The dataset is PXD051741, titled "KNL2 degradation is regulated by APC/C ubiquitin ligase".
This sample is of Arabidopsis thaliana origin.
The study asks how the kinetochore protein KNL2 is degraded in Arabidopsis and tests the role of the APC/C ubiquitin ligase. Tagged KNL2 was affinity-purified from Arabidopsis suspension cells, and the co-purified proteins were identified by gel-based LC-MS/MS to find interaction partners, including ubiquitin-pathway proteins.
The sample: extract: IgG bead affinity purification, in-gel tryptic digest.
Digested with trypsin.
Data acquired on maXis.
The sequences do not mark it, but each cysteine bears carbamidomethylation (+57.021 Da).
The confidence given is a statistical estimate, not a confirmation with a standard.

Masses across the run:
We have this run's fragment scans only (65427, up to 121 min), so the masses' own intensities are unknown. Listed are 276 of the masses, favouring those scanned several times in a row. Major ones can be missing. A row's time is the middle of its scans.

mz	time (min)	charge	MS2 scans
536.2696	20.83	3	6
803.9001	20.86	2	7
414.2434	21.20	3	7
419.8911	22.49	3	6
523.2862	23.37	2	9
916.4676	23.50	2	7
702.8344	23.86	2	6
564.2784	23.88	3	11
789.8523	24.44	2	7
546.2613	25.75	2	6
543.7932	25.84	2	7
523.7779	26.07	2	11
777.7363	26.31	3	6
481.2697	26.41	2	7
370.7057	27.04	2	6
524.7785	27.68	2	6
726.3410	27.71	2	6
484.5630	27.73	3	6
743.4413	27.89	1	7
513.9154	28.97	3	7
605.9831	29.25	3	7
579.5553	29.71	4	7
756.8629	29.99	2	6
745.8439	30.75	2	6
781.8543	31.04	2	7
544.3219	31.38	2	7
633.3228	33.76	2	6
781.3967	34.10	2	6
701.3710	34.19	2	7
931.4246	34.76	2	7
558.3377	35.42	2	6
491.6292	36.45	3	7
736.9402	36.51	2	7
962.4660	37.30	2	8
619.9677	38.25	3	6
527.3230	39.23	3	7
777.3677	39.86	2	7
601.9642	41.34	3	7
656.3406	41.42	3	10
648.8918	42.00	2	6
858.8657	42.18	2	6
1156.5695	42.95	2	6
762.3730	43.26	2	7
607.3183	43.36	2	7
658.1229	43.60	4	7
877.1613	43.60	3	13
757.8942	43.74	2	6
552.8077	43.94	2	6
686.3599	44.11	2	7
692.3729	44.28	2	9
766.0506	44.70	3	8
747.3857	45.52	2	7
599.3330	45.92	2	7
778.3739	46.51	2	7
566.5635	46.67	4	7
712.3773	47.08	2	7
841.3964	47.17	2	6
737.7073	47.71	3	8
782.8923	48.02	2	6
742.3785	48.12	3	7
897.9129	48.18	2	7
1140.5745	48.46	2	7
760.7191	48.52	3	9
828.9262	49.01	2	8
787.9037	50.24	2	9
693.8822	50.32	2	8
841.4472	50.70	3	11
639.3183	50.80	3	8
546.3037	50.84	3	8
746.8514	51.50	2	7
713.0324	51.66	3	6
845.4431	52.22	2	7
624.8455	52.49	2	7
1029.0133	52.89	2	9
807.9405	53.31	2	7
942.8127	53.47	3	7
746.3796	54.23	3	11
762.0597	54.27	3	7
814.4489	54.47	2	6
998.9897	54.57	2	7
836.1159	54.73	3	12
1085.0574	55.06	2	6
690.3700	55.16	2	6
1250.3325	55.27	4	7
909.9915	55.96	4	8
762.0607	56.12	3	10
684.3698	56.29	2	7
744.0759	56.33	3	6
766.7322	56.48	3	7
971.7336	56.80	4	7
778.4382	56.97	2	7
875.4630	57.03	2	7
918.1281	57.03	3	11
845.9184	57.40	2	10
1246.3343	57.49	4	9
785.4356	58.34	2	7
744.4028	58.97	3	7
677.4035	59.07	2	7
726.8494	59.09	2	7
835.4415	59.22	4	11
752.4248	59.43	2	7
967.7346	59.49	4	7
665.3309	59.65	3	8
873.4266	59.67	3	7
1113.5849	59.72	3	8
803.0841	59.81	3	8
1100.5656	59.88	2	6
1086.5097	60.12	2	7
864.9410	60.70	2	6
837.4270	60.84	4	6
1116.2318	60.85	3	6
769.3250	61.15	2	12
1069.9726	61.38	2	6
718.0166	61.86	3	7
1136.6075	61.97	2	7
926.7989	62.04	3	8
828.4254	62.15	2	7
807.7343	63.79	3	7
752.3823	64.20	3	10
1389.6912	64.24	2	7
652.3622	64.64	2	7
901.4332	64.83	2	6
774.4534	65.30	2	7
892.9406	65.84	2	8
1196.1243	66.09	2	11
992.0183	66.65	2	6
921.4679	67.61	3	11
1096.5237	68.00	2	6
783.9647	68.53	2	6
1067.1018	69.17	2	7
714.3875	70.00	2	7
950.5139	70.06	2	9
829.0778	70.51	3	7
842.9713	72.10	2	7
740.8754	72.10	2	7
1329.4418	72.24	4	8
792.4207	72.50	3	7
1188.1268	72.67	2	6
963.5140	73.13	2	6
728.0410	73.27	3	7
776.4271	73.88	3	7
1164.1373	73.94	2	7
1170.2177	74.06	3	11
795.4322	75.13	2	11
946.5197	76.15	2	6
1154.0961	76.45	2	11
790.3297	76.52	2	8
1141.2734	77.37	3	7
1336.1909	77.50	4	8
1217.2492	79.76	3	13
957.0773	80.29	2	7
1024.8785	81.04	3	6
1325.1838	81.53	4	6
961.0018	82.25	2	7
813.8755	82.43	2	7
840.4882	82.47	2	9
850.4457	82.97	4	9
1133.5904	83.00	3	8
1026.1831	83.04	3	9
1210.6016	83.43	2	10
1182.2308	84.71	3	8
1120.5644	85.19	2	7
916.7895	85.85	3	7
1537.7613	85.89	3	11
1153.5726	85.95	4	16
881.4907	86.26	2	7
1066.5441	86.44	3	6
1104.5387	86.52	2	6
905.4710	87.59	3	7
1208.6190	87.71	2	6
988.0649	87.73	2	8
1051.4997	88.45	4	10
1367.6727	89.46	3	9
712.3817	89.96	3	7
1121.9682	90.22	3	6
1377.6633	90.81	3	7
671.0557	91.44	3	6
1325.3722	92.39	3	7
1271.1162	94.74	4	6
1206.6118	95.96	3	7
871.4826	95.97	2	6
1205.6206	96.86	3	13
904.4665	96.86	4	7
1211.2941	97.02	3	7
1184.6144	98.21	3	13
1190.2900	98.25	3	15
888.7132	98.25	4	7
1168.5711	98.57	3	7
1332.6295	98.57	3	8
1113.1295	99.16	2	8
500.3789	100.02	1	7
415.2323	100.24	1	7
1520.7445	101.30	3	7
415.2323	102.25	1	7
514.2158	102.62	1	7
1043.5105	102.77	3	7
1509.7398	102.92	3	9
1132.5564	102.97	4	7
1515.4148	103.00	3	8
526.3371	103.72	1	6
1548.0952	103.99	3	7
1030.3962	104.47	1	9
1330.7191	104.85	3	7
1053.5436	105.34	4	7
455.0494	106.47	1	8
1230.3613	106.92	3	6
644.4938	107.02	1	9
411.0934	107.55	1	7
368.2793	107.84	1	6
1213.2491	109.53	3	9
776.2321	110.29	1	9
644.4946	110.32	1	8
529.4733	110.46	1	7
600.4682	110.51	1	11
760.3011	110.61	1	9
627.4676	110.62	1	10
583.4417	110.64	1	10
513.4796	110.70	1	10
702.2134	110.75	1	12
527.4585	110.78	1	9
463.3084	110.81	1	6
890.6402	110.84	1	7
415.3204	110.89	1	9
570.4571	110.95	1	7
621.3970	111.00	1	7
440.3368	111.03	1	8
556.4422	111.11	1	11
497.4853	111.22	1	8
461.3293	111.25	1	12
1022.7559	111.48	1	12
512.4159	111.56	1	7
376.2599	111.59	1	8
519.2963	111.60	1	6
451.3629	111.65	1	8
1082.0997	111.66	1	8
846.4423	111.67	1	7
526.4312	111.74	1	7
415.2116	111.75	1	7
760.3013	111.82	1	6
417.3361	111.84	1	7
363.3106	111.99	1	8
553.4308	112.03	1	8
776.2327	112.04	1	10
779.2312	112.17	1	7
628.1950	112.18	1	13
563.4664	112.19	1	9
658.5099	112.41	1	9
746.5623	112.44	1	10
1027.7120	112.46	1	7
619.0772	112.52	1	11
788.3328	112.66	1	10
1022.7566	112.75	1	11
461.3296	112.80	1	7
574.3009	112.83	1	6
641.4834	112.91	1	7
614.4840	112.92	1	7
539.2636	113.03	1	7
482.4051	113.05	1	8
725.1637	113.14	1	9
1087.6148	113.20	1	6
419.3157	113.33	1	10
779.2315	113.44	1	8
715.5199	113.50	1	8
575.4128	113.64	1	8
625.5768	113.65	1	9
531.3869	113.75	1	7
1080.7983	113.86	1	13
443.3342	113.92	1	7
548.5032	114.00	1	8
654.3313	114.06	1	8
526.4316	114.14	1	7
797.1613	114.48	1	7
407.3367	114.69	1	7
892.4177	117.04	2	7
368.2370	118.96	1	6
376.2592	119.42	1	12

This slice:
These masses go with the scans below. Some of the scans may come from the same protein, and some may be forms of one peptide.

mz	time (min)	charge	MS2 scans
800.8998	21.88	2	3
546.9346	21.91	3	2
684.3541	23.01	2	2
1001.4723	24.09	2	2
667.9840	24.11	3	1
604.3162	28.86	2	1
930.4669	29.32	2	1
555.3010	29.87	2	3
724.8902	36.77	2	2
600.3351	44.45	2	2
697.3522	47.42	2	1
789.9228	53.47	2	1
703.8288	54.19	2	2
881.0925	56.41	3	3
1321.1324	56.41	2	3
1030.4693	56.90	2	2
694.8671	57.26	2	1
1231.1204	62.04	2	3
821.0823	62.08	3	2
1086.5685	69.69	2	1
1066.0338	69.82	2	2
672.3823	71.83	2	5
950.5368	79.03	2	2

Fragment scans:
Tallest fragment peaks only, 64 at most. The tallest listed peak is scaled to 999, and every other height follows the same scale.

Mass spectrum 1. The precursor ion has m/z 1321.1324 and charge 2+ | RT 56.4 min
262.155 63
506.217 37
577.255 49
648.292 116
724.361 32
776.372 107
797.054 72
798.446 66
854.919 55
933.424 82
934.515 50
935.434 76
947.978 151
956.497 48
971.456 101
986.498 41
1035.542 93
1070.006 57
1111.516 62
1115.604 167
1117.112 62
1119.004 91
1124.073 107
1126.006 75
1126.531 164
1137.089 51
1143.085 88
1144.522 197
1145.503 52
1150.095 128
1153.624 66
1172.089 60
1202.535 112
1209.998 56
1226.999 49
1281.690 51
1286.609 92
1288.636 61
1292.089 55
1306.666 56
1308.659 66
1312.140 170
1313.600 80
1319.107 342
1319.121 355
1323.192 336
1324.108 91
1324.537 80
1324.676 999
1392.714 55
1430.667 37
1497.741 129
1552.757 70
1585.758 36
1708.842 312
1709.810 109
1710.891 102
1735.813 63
Fragment assignments:
- 262.155: y2
- 506.217: y4
- 577.255: y5
- 648.292: y6
- 798.446: b8
- 933.424: y9
- 1126.531: y11-H2O
- 1144.522: y11
- 1312.140: precursor-H2O^2
- 1497.741: b15
- 1585.758: y16
- 1708.842: b17
Proposed peptide: SDAALLNLEEGSSPIPNPSTAAEDSR (prob. 90%)

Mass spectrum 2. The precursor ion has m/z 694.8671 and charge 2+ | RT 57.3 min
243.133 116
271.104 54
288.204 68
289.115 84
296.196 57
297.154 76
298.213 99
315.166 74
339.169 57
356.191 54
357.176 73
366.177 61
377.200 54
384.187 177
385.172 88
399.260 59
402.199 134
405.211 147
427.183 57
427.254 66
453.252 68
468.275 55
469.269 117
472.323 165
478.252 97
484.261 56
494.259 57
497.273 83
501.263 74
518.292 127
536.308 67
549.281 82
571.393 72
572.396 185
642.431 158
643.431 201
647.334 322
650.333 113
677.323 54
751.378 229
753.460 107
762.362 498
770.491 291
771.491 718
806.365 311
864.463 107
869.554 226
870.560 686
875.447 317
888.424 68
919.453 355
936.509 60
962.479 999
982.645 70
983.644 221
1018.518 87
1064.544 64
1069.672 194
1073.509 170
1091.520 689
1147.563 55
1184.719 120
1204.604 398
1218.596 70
Fragment assignments:
- 298.213: b3
- 399.260: a4
- 405.211: y3
- 427.254: b4
- 501.263: y4-NH3
- 518.292: y4
- 647.334: y5
- 762.362: y6
- 875.447: y7
- 962.479: y8
- 1073.509: y9-H2O
- 1091.520: y9
- 1204.604: y10
Proposed peptide: ALLESLDELTER (prob. 99%)

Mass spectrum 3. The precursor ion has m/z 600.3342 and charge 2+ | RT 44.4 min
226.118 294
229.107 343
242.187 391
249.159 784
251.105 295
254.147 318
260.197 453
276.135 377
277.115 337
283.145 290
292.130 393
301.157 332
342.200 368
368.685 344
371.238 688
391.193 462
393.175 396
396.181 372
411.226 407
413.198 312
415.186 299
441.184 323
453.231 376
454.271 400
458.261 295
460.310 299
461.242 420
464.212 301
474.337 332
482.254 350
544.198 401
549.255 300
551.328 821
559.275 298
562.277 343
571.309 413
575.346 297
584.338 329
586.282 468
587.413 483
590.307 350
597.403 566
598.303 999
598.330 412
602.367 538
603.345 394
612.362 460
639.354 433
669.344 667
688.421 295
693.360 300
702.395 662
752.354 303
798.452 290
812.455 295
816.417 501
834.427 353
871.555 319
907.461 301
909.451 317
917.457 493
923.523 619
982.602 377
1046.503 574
Fragment assignments:
- 242.187: y2-H2O
- 249.159: a2
- 260.197: y2
- 460.310: y4
- 923.523: y8
Proposed peptide: YITQYASLLK (prob. 90%)

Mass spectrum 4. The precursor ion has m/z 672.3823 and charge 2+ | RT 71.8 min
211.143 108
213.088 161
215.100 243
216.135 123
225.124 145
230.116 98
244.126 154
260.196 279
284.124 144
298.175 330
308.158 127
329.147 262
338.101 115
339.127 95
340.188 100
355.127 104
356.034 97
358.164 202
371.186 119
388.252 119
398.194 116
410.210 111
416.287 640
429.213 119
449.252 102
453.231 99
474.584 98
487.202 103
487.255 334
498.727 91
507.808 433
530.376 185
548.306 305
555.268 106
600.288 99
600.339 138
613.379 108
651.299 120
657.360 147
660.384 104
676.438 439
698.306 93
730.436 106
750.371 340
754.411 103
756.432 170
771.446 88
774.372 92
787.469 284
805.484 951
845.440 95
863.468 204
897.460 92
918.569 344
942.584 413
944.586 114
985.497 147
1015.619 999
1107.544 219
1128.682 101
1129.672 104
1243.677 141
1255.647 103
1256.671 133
Fragment assignments:
- 215.100: b2
- 260.196: y2
- 329.147: b3
- 340.188: internal PLE
- 416.287: y4
- 487.255: internal PLEF
- 600.339: internal PLEFL
- 651.299: b6-NH3
- 657.360: internal PLEFLG
- 676.438: y6
- 787.469: y7-H2O
- 805.484: y7
- 918.569: y8
- 985.497: b9
- 1015.619: y9
- 1129.672: y10
Proposed peptide: VDNPLEFLGVLK (prob. 99%)

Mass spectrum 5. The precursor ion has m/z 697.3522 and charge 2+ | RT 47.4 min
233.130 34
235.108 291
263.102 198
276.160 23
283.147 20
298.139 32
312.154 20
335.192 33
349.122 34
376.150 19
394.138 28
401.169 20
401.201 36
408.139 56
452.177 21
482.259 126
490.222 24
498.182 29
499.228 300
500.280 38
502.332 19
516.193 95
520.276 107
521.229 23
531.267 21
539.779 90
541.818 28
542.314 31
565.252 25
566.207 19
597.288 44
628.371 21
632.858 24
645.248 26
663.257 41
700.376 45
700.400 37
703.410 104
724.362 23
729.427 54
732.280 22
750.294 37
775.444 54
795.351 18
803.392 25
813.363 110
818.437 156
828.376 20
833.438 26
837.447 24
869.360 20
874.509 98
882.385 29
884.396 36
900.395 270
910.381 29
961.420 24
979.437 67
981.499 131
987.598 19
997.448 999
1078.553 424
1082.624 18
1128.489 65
Fragment assignments:
- 298.139: b3-H2O
- 376.150: internal PYD
- 502.332: y4
- 531.267: y9-NH3^2
- 539.779: y9^2
- 703.410: y6
- 818.437: y7
- 981.499: y8
- 1078.553: y9
Proposed peptide: DSIPYDNSILTR (prob. 90%)
Another precursor seems to contribute: DFMPSDTDFSTK (2+, m/z 695.80): b2 263.102, y3 335.192, y4 482.259, y5 597.288, y7 813.363, y8 900.395, y9 997.448, y10 1128.489

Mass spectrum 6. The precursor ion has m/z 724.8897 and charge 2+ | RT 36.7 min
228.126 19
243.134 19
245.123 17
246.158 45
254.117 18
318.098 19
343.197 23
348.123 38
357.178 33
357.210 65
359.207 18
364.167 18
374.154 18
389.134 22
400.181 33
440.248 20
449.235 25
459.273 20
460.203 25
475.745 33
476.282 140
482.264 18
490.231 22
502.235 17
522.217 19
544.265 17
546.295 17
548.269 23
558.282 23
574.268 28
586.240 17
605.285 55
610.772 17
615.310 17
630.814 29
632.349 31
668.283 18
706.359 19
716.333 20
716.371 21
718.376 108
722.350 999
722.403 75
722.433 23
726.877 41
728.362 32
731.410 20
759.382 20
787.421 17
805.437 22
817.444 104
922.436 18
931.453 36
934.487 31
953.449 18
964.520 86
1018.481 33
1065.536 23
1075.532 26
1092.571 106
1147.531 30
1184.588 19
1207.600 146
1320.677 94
Fragment assignments:
- 246.158: y2
- 357.178: internal LDQ
- 357.210: b3
- 490.231: internal DQFV
- 605.285: y5
- 615.310: b5-NH3
- 632.349: b5
- 716.371: precursor-NH3^2
- 718.376: y6
- 731.410: b6
- 817.444: y7
- 964.520: y8
- 1075.532: y9-NH3
- 1092.571: y9
- 1207.600: y10
- 1320.677: y11
Proposed peptide: KLDQFVLETEAR (prob. 99%)

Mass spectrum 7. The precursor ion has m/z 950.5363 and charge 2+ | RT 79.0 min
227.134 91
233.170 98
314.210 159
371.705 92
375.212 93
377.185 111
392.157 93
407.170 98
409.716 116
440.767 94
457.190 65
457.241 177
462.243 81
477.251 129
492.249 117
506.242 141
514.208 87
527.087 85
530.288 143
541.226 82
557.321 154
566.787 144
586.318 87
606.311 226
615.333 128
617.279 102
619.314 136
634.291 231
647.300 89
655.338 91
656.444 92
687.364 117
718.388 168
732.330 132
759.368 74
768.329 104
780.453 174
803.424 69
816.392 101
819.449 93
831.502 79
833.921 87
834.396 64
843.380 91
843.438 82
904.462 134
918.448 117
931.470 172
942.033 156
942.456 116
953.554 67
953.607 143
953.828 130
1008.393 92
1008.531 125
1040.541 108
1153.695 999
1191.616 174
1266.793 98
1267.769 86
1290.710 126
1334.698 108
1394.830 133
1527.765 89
Fragment assignments:
- 407.170: b3
- 506.242: b4
- 617.279: b5-NH3
- 634.291: b5
- 656.444: y6
- 942.033: precursor-NH3^2
- 1153.695: y11
- 1266.793: y12
- 1394.830: y13
Proposed peptide: QMFVQLPEALSLLALAR (prob. 90%)

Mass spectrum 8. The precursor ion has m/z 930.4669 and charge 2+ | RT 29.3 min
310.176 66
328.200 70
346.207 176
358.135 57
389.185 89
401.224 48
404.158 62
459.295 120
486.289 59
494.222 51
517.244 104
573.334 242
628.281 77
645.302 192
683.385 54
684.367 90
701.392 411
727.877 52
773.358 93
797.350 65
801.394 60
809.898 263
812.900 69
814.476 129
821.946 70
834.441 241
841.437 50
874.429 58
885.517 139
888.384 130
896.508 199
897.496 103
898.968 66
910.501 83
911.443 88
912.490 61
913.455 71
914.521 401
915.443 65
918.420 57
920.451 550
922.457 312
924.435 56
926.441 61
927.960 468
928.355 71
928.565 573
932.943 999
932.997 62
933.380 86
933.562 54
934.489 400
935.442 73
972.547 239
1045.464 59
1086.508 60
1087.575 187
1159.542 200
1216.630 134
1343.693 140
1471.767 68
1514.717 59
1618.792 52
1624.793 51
Fragment assignments:
- 328.200: y3-H2O
- 346.207: y3
- 389.185: b3
- 404.158: internal QM[Oxidation]Q
- 459.295: y4
- 517.244: b4
- 573.334: y5
- 628.281: b5-NH3
- 645.302: b5
- 684.367: y6-NH3
- 701.392: y6
- 773.358: b6
- 801.394: y14-NH3^2
- 809.898: y14^2
- 814.476: y7
- 885.517: y8
- 888.384: b7
- 972.547: y9
- 1087.575: y10
- 1159.542: b10
- 1343.693: y12
- 1471.767: y13
- 1514.717: b13
- 1618.792: y14
- 1624.793: b14-H2O
Proposed peptide: LQM[Oxidation]QQQDSAIQNLQAK (prob. 99%)

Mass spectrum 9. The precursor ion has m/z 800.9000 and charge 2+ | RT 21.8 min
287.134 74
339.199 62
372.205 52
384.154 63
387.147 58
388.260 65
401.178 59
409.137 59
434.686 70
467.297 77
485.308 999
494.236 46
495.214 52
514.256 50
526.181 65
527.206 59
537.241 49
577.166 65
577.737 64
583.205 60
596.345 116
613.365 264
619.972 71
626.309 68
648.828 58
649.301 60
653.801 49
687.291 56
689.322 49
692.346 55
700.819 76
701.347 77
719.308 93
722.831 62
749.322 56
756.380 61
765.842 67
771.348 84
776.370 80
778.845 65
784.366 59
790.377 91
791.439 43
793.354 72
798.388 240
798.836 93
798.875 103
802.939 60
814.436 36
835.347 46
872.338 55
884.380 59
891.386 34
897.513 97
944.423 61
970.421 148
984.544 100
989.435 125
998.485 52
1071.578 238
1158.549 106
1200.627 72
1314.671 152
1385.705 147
Fragment assignments:
- 287.134: b3
- 384.154: b4-NH3
- 388.260: y3
- 401.178: b4
- 467.297: y4-H2O
- 485.308: y4
- 596.345: y5-NH3
- 613.365: y5
- 648.828: y12-H2O^2
- 872.338: b9-NH3
- 897.513: y8
- 970.421: b10-H2O
- 984.544: y9
- 1071.578: y10
- 1200.627: y11
- 1314.671: y12
- 1385.705: y13
Proposed peptide: SQANESSNAVQPLQK (prob. 99%)

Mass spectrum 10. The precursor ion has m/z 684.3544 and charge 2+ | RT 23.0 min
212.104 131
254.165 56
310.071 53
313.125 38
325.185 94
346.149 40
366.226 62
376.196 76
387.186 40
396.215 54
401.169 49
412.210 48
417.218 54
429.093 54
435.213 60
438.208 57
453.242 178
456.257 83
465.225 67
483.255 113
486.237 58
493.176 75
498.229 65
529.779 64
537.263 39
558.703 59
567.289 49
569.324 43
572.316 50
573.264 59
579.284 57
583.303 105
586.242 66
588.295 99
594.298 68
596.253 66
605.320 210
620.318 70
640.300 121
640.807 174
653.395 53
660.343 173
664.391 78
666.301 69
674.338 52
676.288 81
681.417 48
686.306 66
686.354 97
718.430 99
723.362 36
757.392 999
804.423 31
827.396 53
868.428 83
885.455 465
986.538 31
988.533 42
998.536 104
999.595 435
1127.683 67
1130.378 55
Fragment assignments:
- 325.185: internal PNI
- 376.196: y3
- 453.242: internal PNIQ
- 483.255: b5
- 605.320: y11^2
- 660.343: y6
- 757.392: y7
- 868.428: y8-NH3
- 885.455: y8
- 998.536: y9
Proposed peptide: ASPNIQPANVNSR (prob. 99%)

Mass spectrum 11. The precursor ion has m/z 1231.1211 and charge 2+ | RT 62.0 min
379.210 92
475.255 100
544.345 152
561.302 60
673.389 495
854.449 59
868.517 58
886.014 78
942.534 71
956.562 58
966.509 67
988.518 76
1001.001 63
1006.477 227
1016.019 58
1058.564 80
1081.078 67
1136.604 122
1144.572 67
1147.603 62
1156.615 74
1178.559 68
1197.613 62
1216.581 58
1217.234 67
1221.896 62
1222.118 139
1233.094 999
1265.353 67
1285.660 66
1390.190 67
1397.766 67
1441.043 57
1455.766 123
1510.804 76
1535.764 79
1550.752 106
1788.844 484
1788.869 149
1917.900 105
Fragment assignments:
- 475.255: y4
- 544.345: b5
- 673.389: b6
- 942.534: b9
- 1006.477: y9
- 1156.615: b11
- 1222.118: precursor-H2O^2
- 1285.660: b12
- 1455.766: b14
- 1788.844: y17
- 1917.900: y18
Proposed peptide: IFVLAEPATDVEGLSEDSIQEAK (prob. 90%)

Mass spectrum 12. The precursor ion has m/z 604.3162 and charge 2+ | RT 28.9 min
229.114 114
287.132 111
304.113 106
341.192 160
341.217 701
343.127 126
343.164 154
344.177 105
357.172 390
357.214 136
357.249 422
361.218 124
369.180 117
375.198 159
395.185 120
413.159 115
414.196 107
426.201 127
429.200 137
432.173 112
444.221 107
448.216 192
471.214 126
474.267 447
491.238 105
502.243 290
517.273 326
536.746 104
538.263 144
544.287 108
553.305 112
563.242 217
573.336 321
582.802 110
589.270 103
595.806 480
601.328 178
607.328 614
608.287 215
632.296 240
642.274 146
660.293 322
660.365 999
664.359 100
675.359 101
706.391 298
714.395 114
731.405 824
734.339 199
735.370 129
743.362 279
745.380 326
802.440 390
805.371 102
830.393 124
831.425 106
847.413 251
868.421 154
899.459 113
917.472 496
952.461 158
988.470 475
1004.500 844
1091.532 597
Fragment assignments:
- 361.218: y3
- 502.243: b4
- 595.806: precursor-NH3^2
- 706.391: y6
- 734.339: b6
- 830.393: b7-NH3
- 847.413: b7
- 952.461: y8
Proposed peptide: RVMDTMLVSR (prob. 35%)
Another precursor seems to contribute: LSSDAASVVAER (2+, m/z 602.81): y3 375.198, y4 474.267, y5 573.336, y6 660.365, y7 731.405, y8 802.440, y9 917.472, y10 1004.500, y11 1091.532

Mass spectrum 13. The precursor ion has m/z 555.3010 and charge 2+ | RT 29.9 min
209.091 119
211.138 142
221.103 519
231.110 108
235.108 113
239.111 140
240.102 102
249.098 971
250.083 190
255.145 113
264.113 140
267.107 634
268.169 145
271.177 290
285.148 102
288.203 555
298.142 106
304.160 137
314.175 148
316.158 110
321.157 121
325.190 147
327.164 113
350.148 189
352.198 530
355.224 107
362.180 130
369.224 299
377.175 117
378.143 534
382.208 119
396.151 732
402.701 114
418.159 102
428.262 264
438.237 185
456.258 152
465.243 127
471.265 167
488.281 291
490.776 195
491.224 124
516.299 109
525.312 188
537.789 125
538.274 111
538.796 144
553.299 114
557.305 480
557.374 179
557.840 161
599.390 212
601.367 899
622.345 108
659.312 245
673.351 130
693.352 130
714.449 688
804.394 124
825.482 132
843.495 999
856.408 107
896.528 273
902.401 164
Fragment assignments:
- 239.111: a2
- 249.098: b2-H2O
- 267.107: b2
- 271.177: y2-NH3
- 288.203: y2
- 378.143: b3-H2O
- 396.151: b3
- 402.701: b7-H2O^2
- 471.265: y4-NH3
- 488.281: y4
- 490.776: y8^2
- 491.224: b4-H2O
- 601.367: y5
- 693.352: b6
- 714.449: y6
- 804.394: b7-H2O
- 825.482: y7-H2O
- 843.495: y7
Proposed peptide: EHEILAEIR (prob. 99%)

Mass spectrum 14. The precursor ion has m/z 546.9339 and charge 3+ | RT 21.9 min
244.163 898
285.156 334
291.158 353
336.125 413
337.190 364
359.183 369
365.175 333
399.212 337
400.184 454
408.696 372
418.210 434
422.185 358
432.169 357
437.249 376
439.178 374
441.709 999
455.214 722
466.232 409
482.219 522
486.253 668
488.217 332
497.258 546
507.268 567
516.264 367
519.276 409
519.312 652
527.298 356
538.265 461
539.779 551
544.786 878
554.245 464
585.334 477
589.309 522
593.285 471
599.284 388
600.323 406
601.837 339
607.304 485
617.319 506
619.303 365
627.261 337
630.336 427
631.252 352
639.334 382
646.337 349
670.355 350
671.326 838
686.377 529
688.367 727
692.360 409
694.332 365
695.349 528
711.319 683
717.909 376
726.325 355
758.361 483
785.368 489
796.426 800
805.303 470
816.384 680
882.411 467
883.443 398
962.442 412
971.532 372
Fragment assignments: none made
Proposed peptide: not identified

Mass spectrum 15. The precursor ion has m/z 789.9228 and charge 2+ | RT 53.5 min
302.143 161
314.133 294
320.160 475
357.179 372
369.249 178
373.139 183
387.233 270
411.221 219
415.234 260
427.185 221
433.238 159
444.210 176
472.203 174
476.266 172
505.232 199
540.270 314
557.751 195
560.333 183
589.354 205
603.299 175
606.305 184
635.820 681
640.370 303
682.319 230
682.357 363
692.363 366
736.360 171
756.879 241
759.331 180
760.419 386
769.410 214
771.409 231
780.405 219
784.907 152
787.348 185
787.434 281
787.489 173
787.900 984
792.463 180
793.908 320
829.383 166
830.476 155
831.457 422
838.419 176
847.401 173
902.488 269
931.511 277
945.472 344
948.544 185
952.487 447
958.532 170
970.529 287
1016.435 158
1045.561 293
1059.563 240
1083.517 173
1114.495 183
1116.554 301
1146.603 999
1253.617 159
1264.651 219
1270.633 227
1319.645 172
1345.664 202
Fragment assignments:
- 320.160: b3
- 415.234: b4-H2O
- 433.238: b4
- 476.266: y4
- 589.354: y5
- 931.511: y8
- 1059.563: y9
- 1146.603: y10
- 1319.645: b12
Proposed peptide: FATLSQDNLLTDIK (prob. 99%)

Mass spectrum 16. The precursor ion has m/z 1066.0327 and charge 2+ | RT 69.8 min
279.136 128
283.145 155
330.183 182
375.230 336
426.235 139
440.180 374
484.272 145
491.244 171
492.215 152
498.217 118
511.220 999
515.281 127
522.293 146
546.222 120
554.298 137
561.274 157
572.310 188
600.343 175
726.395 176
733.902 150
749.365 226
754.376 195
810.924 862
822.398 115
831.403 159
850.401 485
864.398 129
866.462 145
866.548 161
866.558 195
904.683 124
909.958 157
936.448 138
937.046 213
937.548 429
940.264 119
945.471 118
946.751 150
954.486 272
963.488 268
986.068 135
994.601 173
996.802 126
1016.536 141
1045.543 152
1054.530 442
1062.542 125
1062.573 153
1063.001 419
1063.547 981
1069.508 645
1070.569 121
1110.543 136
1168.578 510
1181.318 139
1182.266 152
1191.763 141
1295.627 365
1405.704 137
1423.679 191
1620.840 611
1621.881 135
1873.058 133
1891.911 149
Fragment assignments:
- 283.145: a2
- 375.230: y3
- 440.180: b3
- 511.220: b4
- 754.376: y6
- 810.924: y14^2
- 822.398: a7
- 850.401: b7
- 945.471: b8-H2O
- 954.486: y8
- 963.488: b8
- 1062.542: b9
- 1069.508: y9
- 1168.578: y10
- 1620.840: y14
Proposed peptide: FYEAPEILVDSIDYTSLR (prob. 90%)

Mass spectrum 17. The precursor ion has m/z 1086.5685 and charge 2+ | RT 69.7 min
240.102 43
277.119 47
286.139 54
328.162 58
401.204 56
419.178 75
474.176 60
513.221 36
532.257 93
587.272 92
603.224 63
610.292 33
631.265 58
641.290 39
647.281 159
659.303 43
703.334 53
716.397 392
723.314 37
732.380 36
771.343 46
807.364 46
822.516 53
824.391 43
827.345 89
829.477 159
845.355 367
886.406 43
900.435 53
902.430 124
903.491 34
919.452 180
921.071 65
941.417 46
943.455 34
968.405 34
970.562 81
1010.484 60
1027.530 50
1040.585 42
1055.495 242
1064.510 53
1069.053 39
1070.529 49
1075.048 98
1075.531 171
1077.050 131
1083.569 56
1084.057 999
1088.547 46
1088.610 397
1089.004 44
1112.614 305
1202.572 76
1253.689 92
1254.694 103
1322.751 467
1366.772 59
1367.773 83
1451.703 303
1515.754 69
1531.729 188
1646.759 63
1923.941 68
Fragment assignments:
- 641.290: b7-H2O
- 659.303: b7
- 902.430: b9-NH3
- 919.452: b9
- 970.562: y9
- 1070.529: b11-NH3
- 1202.572: b12
- 1253.689: y12
- 1254.694: y12 isotope
- 1366.772: y13
- 1367.773: y13 isotope
Proposed peptide: VDNSVGSFLPADPSTLNLLGR (prob. 40%)

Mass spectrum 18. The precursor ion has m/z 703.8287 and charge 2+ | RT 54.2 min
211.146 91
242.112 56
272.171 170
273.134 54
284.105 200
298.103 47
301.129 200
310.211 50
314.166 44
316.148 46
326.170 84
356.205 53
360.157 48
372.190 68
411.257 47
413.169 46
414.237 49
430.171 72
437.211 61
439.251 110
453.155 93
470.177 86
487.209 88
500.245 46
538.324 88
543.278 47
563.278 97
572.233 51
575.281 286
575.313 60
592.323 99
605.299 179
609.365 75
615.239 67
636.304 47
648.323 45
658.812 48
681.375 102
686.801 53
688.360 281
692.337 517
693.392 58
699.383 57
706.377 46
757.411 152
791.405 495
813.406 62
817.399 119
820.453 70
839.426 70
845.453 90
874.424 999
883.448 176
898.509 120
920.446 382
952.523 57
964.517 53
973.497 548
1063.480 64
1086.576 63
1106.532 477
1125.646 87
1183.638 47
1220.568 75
Fragment assignments:
- 272.171: y2
- 273.134: a2
- 284.105: b2-NH3
- 301.129: b2
- 316.148: internal EVS
- 430.171: internal NWE
- 470.177: b3-NH3
- 487.209: b3
- 605.299: y5
- 692.337: y6
- 791.405: y7
- 920.446: y8
- 1106.532: y9
- 1220.568: y10
Proposed peptide: WNWEVSGFEPR (prob. 99%)

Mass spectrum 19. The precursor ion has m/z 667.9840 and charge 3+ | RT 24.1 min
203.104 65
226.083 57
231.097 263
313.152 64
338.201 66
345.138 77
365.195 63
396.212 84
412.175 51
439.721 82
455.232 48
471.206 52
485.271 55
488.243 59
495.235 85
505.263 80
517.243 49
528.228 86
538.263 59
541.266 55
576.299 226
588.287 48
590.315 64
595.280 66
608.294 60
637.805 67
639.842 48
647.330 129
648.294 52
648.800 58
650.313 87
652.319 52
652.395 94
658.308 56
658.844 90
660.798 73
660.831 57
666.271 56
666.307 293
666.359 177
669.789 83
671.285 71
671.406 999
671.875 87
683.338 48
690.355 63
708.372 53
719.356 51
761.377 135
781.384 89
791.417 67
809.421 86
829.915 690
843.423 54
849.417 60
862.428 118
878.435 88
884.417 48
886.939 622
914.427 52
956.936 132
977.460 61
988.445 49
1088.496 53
Fragment assignments:
- 365.195: b3
- 396.212: b7-H2O^2
- 439.721: b8-H2O^2
- 488.243: y4-NH3
- 505.263: y4
- 576.299: y5
- 595.280: b5
- 647.330: y6
- 669.789: b12-NH3^2
- 690.355: b6-H2O
- 708.372: b6
- 761.377: y7
- 791.417: b7-H2O
- 809.421: b7
- 862.428: y8
- 878.435: b8-H2O
- 977.460: y9
- 1088.496: y10-H2O
Proposed peptide: NLHETLTSEDTNAAQTEK (prob. 99%)

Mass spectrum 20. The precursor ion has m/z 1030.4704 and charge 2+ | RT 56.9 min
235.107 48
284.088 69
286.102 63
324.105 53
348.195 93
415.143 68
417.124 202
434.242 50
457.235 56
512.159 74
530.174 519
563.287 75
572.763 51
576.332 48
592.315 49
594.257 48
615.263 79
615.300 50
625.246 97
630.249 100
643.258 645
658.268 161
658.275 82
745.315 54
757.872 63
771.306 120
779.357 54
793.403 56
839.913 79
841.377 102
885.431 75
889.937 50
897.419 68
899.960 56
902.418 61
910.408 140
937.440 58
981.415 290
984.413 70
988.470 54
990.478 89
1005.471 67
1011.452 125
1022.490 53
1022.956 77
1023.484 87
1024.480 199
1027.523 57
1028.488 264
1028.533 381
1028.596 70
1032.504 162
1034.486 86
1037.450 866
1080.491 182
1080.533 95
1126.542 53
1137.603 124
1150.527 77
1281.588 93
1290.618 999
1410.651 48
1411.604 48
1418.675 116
Fragment assignments:
- 235.107: b2
- 348.195: b3
- 563.287: b5
- 779.357: b7
- 910.408: b8
- 1005.471: b9-H2O
- 1023.484: b9
- 1037.450: y9
- 1150.527: y10
- 1281.588: y11
Proposed peptide: SFIQSSEMLPSFEDAESR (prob. 90%)

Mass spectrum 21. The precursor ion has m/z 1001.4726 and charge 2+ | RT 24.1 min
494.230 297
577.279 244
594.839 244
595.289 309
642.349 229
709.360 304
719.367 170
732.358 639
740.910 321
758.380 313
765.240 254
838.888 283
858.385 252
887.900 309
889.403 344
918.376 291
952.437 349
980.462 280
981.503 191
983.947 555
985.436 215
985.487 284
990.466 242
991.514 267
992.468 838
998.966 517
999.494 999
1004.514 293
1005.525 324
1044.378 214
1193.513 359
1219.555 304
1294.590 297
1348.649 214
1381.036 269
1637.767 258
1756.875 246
Fragment assignments:
- 494.230: b4
- 577.279: b5-H2O
- 595.289: b5
- 887.900: y16^2
- 992.468: precursor-H2O^2
- 1193.513: y11
- 1294.590: y12
- 1637.767: y15
Proposed peptide: NLHETLTSEDTNAAQTEK (prob. 90%)

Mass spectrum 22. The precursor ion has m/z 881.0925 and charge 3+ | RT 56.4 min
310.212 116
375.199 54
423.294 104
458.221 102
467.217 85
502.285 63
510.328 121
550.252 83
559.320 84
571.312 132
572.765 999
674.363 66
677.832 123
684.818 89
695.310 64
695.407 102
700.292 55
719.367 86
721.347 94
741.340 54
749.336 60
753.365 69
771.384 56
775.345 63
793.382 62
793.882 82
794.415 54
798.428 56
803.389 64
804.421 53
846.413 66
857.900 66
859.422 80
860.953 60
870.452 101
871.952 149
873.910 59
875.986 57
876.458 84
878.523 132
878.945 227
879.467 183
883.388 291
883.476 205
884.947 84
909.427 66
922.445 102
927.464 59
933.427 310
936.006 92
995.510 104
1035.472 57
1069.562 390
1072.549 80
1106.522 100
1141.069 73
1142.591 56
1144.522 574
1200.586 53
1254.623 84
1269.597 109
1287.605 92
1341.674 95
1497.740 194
Same neutral mass as scan 1, at another charge and at about the same time. Recurring here: scan 1's b8, b15, y9 and y11.
Fragment assignments:
- 458.221: b5
- 467.217: y9^2
- 571.312: b6
- 572.765: y11^2
- 677.832: y13^2
- 721.347: y14^2
- 749.336: y7
- 793.382: y16^2
- 793.882: y16^2 isotope
- 798.428: b8
- 857.900: y17^2
- 927.464: b9
- 933.427: y9
- 1144.522: y11
- 1200.586: b12
- 1269.597: b13-H2O
- 1287.605: b13
- 1497.740: b15
Proposed peptide: SDAALLNLEEGSSPIPNPSTAAEDSR (prob. 90%)

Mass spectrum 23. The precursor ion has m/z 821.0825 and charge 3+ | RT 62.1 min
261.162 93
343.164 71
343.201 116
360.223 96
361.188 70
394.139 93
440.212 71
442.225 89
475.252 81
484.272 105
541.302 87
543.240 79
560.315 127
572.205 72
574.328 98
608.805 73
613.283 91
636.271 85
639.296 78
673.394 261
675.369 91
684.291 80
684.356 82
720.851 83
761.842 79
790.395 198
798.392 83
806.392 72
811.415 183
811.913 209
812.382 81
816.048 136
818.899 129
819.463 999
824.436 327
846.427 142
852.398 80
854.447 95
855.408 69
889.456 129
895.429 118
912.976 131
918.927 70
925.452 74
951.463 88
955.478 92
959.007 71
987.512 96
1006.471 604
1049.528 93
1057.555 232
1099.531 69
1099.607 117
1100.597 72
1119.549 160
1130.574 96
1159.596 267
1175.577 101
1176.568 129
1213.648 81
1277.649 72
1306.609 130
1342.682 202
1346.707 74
The same neutral mass as scan 11, at another charge and at about the same time. Shared peaks include that scan's b6, y4 and y9.
Fragment assignments:
- 261.162: b2
- 360.223: b3
- 475.252: y4
- 613.283: internal PATDVE
- 673.394: b6
- 675.369: y6
- 790.395: y7
- 1006.471: y9
- 1057.555: b10
- 1119.549: y10
- 1176.568: y11
- 1342.682: b13
Proposed peptide: IFVLAEPATDVEGLSEDSIQEAK (prob. 90%)

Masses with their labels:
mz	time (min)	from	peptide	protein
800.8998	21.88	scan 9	SQANESSNAVQPLQK	Pleckstrin homology (PH) domain-containing protein (F4JNE2)
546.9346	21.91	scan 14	no label	-
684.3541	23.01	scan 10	ASPNIQPANVNSR	a variant or close relative of KIN14A
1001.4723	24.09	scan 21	NLHETLTSEDTNAAQTEK	Pleckstrin homology (PH) domain-containing protein (F4JNE2)
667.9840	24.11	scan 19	NLHETLTSEDTNAAQTEK	Pleckstrin homology (PH) domain-containing protein (F4JNE2)
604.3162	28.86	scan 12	RVMDTMLVSR (only a guess)	KIN14A (or a close relative), if the peptide is right
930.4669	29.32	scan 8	LQM[Oxidation]QQQDSAIQNLQAK	KIN14A
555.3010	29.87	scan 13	EHEILAEIR	KIN14A (or a close relative)
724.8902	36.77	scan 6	KLDQFVLETEAR	KIN14A
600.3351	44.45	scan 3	YITQYASLLK	Pleckstrin homology (PH) domain-containing protein (F4JNE2)
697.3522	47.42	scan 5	DSIPYDNSILTR	KIN14A
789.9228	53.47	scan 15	FATLSQDNLLTDIK	Pleckstrin homology (PH) domain-containing protein (F4JNE2)
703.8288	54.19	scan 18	WNWEVSGFEPR	KIN14A
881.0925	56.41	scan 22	SDAALLNLEEGSSPIPNPSTAAEDSR	KIN14A
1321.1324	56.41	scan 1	SDAALLNLEEGSSPIPNPSTAAEDSR	KIN14A
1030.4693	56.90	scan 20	SFIQSSEMLPSFEDAESR	Pleckstrin homology (PH) domain-containing protein (F4JNE2)
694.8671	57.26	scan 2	ALLESLDELTER	KIN14A
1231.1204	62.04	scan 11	IFVLAEPATDVEGLSEDSIQEAK	Pleckstrin homology (PH) domain-containing protein (F4JNE2)
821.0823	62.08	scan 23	IFVLAEPATDVEGLSEDSIQEAK	Pleckstrin homology (PH) domain-containing protein (F4JNE2)
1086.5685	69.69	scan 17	VDNSVGSFLPADPSTLNLLGR (only a guess)	Pleckstrin homology (PH) domain-containing protein (F4JNE2), if the peptide is right
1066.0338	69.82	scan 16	FYEAPEILVDSIDYTSLR	Pleckstrin homology (PH) domain-containing protein (F4JNE2)
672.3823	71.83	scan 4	VDNPLEFLGVLK	KIN14A
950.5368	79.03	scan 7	QMFVQLPEALSLLALAR	KIN14A

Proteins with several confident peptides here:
- Scans 1, 2, 4, 5, 6, 7, 8, 10, 13, 18 and 22: 10 peptides of Kinesin-like protein KIN-14A (KIN14A, Q9LX99) or of its close relatives. Scan 12 may belong here too.
- Scans 3, 9, 11, 15, 16, 19, 20, 21 and 23: 7 peptides of Pleckstrin homology (PH) domain-containing protein (DL4605C, F4JNE2). These scans cover residues 85-107, 269-283, 369-378, 1028-1045, 1061-1078, 1228-1241 and 1513-1530 of its 4219 residues. Scan 17 may belong here too.